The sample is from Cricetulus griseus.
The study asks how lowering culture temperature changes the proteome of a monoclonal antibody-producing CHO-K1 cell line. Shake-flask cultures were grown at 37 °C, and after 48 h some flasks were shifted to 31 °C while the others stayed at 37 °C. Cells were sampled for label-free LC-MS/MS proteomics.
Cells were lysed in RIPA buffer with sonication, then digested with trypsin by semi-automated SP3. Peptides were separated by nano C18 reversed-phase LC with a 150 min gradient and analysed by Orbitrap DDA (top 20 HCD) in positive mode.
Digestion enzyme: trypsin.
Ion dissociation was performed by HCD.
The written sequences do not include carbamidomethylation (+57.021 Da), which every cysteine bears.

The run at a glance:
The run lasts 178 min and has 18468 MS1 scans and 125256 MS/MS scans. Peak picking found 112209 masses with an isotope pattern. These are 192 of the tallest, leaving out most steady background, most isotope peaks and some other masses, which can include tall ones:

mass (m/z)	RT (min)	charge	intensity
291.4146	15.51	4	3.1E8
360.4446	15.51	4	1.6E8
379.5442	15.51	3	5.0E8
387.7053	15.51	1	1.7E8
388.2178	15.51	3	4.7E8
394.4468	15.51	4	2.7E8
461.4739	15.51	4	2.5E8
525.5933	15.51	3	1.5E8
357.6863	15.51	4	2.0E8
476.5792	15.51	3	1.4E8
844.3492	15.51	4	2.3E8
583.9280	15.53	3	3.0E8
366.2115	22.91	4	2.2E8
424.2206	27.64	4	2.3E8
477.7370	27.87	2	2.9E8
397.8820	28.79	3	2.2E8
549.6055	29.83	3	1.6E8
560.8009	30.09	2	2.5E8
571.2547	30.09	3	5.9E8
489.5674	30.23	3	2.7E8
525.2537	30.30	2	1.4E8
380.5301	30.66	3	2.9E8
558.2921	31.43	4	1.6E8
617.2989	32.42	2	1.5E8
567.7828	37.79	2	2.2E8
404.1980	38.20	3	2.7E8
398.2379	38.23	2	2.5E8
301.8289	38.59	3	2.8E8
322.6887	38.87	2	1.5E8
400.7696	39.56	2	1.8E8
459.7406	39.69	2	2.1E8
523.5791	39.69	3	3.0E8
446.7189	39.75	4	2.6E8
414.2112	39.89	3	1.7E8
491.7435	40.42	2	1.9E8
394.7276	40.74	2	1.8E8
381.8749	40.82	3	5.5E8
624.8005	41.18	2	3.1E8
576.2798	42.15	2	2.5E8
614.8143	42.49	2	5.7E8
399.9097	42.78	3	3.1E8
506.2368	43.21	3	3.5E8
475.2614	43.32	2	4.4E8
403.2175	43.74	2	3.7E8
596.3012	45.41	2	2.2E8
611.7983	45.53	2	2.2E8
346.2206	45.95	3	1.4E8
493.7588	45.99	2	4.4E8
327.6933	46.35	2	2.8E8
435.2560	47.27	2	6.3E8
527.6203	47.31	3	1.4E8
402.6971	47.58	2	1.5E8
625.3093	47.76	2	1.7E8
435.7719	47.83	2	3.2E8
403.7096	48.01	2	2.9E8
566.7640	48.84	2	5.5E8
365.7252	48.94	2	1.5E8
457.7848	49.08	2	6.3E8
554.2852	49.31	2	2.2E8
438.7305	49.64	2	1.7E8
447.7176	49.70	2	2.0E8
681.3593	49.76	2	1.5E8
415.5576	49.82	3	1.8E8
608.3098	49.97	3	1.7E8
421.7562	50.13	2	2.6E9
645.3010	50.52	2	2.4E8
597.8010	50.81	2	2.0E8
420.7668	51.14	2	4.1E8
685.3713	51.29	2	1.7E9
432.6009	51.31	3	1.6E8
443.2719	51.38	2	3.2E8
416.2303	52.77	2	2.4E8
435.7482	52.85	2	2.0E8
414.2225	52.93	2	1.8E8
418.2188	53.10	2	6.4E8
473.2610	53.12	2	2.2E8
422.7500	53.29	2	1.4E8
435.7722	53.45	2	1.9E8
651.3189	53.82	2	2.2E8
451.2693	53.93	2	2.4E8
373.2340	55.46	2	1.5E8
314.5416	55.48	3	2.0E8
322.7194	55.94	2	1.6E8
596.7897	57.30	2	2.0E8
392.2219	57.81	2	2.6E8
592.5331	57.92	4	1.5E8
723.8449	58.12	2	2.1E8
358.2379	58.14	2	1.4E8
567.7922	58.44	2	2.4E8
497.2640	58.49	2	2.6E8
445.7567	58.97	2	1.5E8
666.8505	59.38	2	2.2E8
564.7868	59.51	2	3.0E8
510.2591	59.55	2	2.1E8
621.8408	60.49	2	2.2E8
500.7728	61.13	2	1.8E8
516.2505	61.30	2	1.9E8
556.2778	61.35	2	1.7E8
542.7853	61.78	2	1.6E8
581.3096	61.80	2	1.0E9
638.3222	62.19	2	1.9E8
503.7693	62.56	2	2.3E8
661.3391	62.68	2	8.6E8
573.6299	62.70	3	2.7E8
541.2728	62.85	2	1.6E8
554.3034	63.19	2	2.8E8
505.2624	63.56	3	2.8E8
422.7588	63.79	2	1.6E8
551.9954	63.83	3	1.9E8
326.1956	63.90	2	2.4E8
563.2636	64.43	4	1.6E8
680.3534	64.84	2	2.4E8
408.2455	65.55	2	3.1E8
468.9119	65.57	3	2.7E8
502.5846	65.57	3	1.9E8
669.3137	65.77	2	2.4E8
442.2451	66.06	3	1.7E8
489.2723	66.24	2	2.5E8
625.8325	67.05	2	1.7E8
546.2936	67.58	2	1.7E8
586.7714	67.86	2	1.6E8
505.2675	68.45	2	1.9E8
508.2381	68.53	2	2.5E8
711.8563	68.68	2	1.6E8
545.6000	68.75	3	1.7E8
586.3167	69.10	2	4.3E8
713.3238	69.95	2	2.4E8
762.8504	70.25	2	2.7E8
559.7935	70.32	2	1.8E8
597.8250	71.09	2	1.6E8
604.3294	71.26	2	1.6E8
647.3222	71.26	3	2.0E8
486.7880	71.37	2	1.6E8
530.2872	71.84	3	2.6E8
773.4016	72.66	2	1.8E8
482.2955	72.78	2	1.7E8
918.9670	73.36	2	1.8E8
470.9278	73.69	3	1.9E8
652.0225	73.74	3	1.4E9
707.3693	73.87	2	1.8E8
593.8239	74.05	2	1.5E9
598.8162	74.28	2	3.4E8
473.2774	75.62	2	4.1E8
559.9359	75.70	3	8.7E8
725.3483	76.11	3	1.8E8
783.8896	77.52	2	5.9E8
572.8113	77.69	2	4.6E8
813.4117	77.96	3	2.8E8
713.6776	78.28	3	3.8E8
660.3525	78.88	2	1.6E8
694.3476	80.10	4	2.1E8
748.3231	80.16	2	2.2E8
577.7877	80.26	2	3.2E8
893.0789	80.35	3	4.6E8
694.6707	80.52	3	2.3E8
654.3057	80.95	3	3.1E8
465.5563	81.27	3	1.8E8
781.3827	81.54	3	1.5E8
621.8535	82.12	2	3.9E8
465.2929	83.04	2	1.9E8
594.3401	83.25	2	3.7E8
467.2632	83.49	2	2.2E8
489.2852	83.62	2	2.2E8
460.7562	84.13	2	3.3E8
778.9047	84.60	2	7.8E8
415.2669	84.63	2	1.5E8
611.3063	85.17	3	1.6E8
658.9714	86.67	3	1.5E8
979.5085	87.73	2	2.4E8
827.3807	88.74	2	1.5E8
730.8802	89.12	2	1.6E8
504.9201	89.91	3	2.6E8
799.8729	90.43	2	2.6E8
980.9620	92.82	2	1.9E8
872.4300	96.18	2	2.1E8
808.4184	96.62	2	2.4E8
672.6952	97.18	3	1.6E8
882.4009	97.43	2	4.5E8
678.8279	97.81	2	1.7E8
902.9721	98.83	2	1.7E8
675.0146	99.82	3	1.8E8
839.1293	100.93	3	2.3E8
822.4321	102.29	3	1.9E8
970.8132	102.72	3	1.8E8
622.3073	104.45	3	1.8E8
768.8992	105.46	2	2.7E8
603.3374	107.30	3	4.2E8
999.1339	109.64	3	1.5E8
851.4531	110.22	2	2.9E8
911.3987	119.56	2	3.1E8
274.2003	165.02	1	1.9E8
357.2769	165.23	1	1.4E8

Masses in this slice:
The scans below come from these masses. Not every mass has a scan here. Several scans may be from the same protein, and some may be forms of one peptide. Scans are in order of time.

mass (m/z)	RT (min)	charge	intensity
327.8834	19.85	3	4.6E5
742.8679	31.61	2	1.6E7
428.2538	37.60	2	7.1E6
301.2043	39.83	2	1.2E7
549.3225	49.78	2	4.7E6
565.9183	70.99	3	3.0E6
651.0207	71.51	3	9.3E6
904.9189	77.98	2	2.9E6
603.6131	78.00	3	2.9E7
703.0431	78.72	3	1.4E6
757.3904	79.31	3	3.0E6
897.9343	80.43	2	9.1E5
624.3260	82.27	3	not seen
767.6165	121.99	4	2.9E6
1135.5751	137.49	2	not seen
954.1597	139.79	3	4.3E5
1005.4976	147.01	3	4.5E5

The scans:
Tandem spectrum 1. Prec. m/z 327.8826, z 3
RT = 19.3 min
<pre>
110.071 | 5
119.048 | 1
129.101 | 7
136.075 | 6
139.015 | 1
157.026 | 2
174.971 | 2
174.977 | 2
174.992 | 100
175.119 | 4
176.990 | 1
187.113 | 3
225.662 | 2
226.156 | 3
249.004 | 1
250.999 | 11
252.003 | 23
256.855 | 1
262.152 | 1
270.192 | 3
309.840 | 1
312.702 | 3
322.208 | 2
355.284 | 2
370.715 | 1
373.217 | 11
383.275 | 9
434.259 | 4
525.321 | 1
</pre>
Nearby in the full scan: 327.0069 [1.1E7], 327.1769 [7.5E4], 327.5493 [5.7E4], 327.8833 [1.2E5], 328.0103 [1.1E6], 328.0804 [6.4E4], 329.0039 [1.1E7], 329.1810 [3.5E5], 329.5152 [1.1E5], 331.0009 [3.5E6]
Peak labels: nothing assigned
Best match: unassigned

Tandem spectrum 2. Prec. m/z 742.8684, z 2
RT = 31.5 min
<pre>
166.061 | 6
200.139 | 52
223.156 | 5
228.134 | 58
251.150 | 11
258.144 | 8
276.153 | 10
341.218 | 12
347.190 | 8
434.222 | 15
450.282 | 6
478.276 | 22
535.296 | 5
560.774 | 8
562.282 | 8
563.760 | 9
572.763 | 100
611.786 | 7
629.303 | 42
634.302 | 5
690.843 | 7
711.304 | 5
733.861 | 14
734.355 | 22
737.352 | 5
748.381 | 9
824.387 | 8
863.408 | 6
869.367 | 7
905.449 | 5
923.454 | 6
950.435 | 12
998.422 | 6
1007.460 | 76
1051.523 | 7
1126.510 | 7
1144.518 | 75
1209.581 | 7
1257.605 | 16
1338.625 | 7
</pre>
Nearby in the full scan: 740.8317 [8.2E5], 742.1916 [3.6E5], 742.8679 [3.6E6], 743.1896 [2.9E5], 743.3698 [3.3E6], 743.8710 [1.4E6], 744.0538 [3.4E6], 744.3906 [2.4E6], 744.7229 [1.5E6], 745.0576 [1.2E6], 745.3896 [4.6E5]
Peak labels:
276.153: y2
347.190: y3
434.222: y4
562.282: y5
748.381: y7
863.408: y8
950.435: y9
1007.460: y10
1144.518: y11
572.763: y11(2+)
1257.605: y12
629.303: y12(2+)
228.134: b2
341.218: b3
478.276: b4
535.296: b5
737.352: b7
824.387: b8
923.454: b9
1051.523: b10
1209.581: b12
1338.625: b13
258.144: y2-H2O
1126.510: y11-H2O
563.760: y11-H2O(2+)
905.449: b9-H2O
560.774: b11-H2O(2+)
200.139: a2
450.282: a4
733.861: parent-H2O(2+)
734.355: parent-NH3(2+)
223.156: internal IH-CO
251.150: internal IH
Best match: NIIHGSDSVQSAEK (0.99)
Protein: Nucleoside diphosphate kinase (LOC100765627, G3HBD3)

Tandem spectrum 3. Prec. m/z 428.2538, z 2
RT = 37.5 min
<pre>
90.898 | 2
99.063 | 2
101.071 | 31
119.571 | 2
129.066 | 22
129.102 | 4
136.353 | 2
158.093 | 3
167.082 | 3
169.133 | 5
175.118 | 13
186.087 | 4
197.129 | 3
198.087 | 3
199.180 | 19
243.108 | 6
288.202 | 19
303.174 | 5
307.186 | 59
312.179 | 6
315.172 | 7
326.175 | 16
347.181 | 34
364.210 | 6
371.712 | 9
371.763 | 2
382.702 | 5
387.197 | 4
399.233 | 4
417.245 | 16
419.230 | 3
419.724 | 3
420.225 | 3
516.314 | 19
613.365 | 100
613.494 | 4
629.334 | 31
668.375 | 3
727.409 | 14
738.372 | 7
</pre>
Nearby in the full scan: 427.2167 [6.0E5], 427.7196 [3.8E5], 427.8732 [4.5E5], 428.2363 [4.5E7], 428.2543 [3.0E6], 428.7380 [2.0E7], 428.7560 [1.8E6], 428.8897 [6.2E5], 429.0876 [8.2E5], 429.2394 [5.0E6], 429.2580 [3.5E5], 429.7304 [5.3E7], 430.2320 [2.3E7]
Peak labels:
175.118: y1
288.202: y2
417.245: y3
516.314: y4
613.365: y5
307.186: y5(2+)
158.093: y1-NH3
399.233: y3-H2O
169.133: internal PV-CO
197.129: internal PV
Best match: NKPVELR (0.90)
Protein: Netrin receptor UNC5 (Unc5b, A0A9J7EVE9)

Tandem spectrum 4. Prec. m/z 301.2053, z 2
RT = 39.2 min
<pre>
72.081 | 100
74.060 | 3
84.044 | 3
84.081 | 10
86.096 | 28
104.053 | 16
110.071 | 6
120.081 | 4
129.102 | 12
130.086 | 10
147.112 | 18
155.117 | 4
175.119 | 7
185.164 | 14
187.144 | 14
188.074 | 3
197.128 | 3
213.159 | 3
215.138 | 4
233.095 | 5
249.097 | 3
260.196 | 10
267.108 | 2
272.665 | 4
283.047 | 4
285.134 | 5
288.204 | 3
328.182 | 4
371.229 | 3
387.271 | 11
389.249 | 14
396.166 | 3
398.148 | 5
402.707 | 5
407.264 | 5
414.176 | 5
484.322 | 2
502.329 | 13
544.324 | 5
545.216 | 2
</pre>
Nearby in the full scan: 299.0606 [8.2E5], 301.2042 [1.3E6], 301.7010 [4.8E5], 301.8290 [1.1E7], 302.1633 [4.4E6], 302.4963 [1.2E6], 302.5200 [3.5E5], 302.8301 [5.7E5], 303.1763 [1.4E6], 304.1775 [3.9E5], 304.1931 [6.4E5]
Peak labels: nothing assigned
Best match: unknown

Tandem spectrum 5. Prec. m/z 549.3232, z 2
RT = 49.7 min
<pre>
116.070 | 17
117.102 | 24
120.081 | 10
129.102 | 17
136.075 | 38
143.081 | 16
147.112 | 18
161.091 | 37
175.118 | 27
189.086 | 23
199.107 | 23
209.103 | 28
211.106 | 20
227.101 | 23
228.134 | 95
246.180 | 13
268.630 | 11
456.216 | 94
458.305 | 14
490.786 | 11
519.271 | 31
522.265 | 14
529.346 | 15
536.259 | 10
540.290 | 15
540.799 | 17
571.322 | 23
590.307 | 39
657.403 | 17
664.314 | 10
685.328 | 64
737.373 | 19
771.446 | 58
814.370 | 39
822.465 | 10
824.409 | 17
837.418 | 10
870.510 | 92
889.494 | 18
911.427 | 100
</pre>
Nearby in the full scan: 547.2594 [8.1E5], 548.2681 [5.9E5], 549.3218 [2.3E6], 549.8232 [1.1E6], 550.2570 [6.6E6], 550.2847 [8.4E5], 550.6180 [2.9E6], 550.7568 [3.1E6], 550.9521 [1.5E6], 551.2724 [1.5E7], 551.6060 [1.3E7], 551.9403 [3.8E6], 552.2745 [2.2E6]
Peak labels:
175.118: y1
458.305: y4
529.346: y5
657.403: y6
771.446: y7
870.510: y8
228.134: b2
211.106: b2-NH3
Best match: VQVNQAAVLR (0.99)
Protein: Deoxyribose-phosphate aldolase (Dera, A0A8C2MX69)

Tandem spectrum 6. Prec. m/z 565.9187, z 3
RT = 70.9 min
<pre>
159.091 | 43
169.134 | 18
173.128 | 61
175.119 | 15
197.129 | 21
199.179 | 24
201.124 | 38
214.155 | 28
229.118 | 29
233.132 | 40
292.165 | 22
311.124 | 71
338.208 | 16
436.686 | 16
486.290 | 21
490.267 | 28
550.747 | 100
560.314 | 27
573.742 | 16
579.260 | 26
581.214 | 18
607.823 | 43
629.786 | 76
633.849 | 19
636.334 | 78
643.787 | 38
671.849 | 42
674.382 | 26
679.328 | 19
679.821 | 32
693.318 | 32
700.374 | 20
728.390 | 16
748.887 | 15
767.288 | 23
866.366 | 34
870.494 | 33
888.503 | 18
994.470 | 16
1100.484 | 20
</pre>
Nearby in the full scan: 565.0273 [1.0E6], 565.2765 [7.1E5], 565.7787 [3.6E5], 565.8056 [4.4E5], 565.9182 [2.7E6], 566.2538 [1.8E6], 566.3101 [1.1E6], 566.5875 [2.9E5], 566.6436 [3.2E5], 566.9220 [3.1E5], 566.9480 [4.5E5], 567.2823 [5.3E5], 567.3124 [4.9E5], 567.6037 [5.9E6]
Peak labels:
311.124: y2
229.118: b2
1100.484: b9
550.747: b9(2+)
643.787: b10(2+)
693.318: b11(2+)
201.124: a2
581.214: internal PCAHD
159.091: imm(W)
Best match: IDYKPCAHDWVYE (0.75); else other (0.25)
Protein: Nucleoside diphosphate kinase (LOC100765627, G3HBD3), if the peptide is right

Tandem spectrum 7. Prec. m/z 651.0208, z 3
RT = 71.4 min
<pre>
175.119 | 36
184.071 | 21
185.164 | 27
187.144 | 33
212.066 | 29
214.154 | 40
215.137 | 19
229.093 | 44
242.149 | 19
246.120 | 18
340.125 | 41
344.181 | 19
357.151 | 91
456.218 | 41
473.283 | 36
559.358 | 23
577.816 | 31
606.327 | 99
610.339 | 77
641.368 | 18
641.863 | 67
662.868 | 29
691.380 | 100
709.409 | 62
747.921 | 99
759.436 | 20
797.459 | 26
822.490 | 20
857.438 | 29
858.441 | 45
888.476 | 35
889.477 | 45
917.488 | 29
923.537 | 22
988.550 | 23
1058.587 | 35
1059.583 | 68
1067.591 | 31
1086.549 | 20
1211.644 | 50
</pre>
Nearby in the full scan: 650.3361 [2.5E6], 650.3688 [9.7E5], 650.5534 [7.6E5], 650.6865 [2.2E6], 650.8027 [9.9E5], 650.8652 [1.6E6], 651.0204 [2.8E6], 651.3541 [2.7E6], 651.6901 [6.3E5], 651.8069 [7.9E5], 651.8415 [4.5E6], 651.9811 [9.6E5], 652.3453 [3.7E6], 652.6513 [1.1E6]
Peak labels:
175.119: y1
473.283: y4
610.339: y5
709.409: y6
822.490: y7
923.537: y8
1067.591: y10
577.816: y11(2+)
1211.644: y12
606.327: y12(2+)
662.868: y13(2+)
691.380: y14(2+)
747.921: y15(2+)
797.459: y16(2+)
229.093: b2
357.151: b3
456.218: b4
888.476: b18(2+)
212.066: b2-NH3
340.125: b3-NH3
187.144: internal TI-CO
215.137: internal TI
Best match: NNQVLGIGSGSTIVHAVQR as its M+1 isotope (0.90)
Protein: Ribose-5-phosphate isomerase (Rpia, A0A8C2LY38)

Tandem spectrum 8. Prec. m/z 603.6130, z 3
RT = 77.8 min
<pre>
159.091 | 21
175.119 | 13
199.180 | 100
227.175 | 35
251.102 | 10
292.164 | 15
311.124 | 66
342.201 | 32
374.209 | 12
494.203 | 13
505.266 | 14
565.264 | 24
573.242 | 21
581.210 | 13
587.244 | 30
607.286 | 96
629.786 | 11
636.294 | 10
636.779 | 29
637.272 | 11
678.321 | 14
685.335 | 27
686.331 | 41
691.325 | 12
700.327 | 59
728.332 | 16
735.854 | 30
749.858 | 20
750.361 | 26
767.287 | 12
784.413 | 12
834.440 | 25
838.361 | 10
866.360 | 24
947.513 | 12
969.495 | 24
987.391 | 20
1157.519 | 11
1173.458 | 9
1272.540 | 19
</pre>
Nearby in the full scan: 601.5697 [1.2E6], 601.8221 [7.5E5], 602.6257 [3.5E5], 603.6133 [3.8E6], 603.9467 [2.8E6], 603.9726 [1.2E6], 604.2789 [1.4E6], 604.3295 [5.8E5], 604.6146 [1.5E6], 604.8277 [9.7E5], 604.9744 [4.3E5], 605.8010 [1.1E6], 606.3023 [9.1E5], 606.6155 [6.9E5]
Peak labels:
311.124: y2
227.175: b2
342.201: b3
505.266: b4
607.286: b10(2+)
700.327: b11(2+)
749.858: b12(2+)
691.325: b11-H2O(2+)
199.180: a2
292.164: internal YK
581.210: internal PCAHD
767.287: internal PCAHDW
159.091: imm(W)
750.361: b12(2+) M+1
Best match: LIDYKPCAHDWVYE (0.85); else other (0.15)
Protein: Nucleoside diphosphate kinase (LOC100765627, G3HBD3)

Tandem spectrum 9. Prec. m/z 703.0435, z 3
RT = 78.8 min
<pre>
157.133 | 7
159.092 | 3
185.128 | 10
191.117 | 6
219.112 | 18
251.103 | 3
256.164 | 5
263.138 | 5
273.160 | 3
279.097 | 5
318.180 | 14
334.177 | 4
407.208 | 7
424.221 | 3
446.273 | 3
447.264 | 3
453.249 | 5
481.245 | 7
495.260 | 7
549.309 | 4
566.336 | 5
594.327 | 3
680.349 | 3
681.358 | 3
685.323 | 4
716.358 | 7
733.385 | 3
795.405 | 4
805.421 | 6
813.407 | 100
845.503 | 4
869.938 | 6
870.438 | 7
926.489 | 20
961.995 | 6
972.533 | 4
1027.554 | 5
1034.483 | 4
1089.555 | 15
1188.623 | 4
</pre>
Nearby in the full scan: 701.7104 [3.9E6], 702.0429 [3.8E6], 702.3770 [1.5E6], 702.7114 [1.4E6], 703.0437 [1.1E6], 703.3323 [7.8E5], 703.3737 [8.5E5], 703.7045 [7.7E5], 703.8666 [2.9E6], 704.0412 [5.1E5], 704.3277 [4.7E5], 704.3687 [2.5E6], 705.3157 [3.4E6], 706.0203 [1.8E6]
Peak labels:
446.273: y4
972.533: y9
805.421: y15(2+)
869.938: y16(2+)
926.489: y17(2+)
961.995: y18(2+)
185.128: b2
256.164: b3
681.358: y13-H2O(2+)
157.133: a2
870.438: y16(2+) M+1
Best match: LAALETEAAQHQAVIDGLTR (0.90)
Protein: Protein phosphatase 1 regulatory subunit 21 (Ppp1r21, A0A9J7JSV8)
Probably mixed in: FAVYLPPQAESGK/2 at m/z 703.87, with b2 219.112, b3 318.180, b4 481.245, b5 594.327, y7 716.358, y8 813.407, y10 1089.555, y11 1188.623

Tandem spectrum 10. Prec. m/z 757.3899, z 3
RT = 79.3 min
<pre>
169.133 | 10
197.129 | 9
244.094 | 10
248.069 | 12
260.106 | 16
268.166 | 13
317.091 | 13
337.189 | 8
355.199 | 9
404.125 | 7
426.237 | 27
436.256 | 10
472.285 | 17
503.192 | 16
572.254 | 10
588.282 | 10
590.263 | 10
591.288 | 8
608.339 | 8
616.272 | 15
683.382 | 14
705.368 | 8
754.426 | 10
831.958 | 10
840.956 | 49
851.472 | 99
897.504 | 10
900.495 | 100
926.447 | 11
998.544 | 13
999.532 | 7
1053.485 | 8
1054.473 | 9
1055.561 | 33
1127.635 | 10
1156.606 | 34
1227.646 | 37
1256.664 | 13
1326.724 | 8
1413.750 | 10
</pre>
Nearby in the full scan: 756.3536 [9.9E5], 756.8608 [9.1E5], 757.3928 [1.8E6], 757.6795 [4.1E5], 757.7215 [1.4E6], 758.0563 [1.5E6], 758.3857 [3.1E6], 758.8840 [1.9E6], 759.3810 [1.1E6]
Peak labels:
683.382: y6
754.426: y7
851.472: y8
426.237: y8(2+)
998.544: y9
1055.561: y10
1156.606: y11
1227.646: y12
1326.724: y13
1413.750: y14
840.956: y17(2+)
897.504: y18(2+)
590.263: b6
831.958: y17-H2O(2+)
572.254: b6-H2O
926.447: b10-H2O
169.133: internal PV-CO
197.129: internal PV
248.069: internal SC
268.166: internal PVA
355.199: internal PVAS
Best match: AASCSIPVASVATGFPAGQTHLK (0.99)
Protein: Deoxyribose-phosphate aldolase (Dera, A0A8C2MX69)

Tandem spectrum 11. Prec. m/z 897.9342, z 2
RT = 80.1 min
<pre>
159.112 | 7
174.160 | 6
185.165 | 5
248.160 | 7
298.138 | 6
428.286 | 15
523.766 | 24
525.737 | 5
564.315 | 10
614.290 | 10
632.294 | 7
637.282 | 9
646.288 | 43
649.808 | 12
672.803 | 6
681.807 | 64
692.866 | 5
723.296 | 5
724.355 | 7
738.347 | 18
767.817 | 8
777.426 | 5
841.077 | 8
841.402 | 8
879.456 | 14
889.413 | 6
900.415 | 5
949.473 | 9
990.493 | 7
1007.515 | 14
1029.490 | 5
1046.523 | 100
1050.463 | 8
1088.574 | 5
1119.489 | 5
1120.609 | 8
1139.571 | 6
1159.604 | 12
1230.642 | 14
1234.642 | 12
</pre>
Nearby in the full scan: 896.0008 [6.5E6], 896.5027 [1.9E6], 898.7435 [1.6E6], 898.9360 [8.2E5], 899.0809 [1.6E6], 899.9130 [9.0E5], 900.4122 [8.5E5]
Peak labels:
248.160: y2
879.456: y7
1007.515: y8
1120.609: y9
1234.642: y10
990.493: y8-NH3
298.138: b3-H2O
159.112: a2
Best match: VSENMNLQFENQLTK (0.90)
Protein: Cell division cycle and apoptosis regulator protein 1 (Ccar1, A0A8C2MN40)

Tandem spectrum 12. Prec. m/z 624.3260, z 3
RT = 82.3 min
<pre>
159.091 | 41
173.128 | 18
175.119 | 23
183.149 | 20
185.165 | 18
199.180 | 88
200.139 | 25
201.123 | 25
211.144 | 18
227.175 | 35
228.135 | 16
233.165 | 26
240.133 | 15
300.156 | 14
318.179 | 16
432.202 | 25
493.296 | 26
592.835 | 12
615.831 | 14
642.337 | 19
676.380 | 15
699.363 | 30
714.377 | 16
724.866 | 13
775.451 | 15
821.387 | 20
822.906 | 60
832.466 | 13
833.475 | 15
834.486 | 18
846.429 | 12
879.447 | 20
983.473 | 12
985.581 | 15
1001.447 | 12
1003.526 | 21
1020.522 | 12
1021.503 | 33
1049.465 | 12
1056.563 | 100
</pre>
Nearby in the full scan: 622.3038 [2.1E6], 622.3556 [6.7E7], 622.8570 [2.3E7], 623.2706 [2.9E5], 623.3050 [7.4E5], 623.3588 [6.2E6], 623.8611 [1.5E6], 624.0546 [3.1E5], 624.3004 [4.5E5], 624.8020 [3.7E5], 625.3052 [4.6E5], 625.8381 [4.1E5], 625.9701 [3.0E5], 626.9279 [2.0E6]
Peak labels:
175.119: y1
432.202: y3
642.337: y5
699.363: y6
846.429: y7
1056.563: y9
592.835: y10(2+)
822.906: y14(2+)
879.447: y15(2+)
227.175: b2
199.180: a2
173.128: internal LS-CO
183.149: internal PL-CO
201.123: internal LS
211.144: internal PL
318.179: internal LFG
Best match: ILSDEEKPLFGPLPCR (0.99)
Protein: E3 ubiquitin-protein ligase (Ubr2, A0A9J7EYS2)

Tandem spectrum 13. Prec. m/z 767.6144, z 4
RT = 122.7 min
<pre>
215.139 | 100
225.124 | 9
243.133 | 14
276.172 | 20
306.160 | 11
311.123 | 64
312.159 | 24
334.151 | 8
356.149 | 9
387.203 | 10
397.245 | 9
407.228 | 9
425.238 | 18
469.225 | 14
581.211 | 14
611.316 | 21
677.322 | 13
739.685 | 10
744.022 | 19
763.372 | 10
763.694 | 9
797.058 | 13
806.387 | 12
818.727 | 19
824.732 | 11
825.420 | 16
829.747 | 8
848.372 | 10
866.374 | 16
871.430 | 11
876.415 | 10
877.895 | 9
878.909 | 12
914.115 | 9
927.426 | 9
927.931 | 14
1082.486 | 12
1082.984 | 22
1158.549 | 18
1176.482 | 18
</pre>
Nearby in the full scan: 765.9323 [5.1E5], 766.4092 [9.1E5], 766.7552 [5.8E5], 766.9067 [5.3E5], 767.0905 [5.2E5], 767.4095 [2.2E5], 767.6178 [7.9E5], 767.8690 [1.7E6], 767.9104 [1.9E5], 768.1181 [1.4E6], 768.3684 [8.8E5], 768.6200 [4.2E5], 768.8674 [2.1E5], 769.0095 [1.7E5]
Peak labels:
311.123: y2
1176.482: y9
1082.486: y17(2+)
243.133: b2
824.732: b20(3+)
225.124: b2-H2O
312.159: b3-H2O
425.238: b4-H2O
611.316: b5-H2O
215.139: a2
276.172: internal FK
387.203: internal SLW
469.225: internal PEEL
581.211: internal PCAHD
1082.984: y17(2+) M+1
Best match: EISLWFKPEELIDYKPCAHDWVYE (0.90)
Protein: Nucleoside diphosphate kinase (LOC100765627, G3HBD3)

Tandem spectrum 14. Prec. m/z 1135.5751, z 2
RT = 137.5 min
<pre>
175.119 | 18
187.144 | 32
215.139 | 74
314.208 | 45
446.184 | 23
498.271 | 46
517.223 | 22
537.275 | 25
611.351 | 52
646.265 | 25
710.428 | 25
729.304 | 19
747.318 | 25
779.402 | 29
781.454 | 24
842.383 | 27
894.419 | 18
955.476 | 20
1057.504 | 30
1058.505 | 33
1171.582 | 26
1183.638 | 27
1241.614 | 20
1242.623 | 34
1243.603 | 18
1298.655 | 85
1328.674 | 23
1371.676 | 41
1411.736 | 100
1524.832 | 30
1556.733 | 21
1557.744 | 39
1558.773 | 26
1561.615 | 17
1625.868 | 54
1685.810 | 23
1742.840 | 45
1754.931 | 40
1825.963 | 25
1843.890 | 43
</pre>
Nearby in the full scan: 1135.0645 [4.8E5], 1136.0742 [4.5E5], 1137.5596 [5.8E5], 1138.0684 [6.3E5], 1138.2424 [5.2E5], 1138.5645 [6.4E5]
Peak labels:
175.119: y1
537.275: y4
779.402: y6
894.419: y7
1057.504: y8
1241.614: y10
1556.733: y12
215.139: b2
314.208: b3
187.144: a2
1058.505: y8 M+1
1242.623: y10 M+1
1557.744: y12 M+1
Best match: TLVLTGQWEALYDEISQFR as its M+1 isotope (0.98)
Protein: Deoxyribose-phosphate aldolase (Dera, A0A8C2MX69)

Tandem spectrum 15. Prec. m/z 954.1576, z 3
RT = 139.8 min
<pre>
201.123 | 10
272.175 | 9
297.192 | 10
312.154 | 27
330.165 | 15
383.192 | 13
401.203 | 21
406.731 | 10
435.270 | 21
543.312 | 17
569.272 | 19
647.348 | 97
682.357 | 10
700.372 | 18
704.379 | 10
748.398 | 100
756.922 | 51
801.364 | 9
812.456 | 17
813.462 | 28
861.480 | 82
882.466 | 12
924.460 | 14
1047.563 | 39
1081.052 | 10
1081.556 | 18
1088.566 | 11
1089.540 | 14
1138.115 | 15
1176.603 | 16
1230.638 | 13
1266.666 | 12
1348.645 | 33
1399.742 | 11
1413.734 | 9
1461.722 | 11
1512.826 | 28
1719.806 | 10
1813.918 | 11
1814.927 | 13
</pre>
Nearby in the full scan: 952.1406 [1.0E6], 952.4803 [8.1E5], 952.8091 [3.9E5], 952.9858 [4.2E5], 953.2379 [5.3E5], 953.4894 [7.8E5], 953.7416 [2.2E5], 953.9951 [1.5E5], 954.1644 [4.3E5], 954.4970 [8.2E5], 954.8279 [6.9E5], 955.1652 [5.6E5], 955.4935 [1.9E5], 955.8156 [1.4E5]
Peak labels:
435.270: y3
647.348: y5
748.398: y6
861.480: y7
1047.563: y8
1176.603: y9
1348.645: y11
1461.722: y12
1719.806: y14
924.460: y15(2+)
1081.052: y18(2+)
1230.638: y20(2+)
330.165: b3
401.203: b4
700.372: b6
1399.742: b12
1512.826: b13
756.922: b13(2+)
1813.918: b16
312.154: b3-H2O
383.192: b4-H2O
569.272: b5-H2O
682.357: b6-H2O
882.466: b8-H2O
201.123: internal SL
1081.556: y18(2+) M+1
1814.927: b16 M+1
Best match: ESLAWLSLIKEELGDEWLTPDLFR (0.99)
Protein: Deoxyribose-phosphate aldolase (Dera, A0A8C2MX69)

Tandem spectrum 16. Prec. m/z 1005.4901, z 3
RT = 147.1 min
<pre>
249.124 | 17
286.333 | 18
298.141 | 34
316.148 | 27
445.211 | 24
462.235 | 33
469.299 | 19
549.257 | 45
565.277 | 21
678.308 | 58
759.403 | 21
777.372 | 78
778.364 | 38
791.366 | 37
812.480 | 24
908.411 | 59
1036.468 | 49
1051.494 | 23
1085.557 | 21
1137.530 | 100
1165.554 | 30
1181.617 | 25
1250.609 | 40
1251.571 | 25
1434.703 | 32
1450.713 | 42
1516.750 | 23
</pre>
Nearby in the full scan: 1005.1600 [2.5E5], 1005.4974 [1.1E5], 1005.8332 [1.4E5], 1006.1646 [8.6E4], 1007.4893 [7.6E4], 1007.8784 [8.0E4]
Peak labels: nothing assigned
Best match: no peptide assigned

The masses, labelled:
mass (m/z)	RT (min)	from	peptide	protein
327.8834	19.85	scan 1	not assigned	-
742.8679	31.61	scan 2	NIIHGSDSVQSAEK	Nucleoside diphosphate kinase (G3HBD3)
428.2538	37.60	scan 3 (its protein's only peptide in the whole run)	NKPVELR	Unc5b (rests on one peptide)
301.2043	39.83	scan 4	not assigned	-
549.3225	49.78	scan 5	VQVNQAAVLR	Dera
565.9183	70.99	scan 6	IDYKPCAHDWVYE (uncertain)	Nucleoside diphosphate kinase (G3HBD3), if the peptide is right
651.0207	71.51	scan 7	NNQVLGIGSGSTIVHAVQR as its M+1 isotope	Rpia
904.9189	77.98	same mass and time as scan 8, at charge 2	LIDYKPCAHDWVYE	Nucleoside diphosphate kinase (G3HBD3)
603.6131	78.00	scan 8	LIDYKPCAHDWVYE	Nucleoside diphosphate kinase (G3HBD3)
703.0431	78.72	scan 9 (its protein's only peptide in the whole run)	LAALETEAAQHQAVIDGLTR	Ppp1r21 (rests on one peptide)
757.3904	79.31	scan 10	AASCSIPVASVATGFPAGQTHLK	Dera
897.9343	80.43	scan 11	VSENMNLQFENQLTK	Ccar1
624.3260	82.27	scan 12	ILSDEEKPLFGPLPCR	Ubr2
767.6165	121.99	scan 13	EISLWFKPEELIDYKPCAHDWVYE	Nucleoside diphosphate kinase (G3HBD3)
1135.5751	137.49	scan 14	TLVLTGQWEALYDEISQFR as its M+1 isotope	Dera
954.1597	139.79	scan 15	ESLAWLSLIKEELGDEWLTPDLFR	Dera
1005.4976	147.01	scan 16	not assigned	-

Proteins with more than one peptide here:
- Scans 2, 8 and 13: 3 peptides of Nucleoside diphosphate kinase (LOC100765627, G3HBD3). These scans cover residues 115-152 of its 152 residues. Scan 6 may belong here too.
- Scans 5, 10, 14 and 15: 4 peptides of Deoxyribose-phosphate aldolase (Dera, A0A8C2MX69). These scans cover residues 18-27, 115-137, 161-179 and 264-287 of its 318 residues.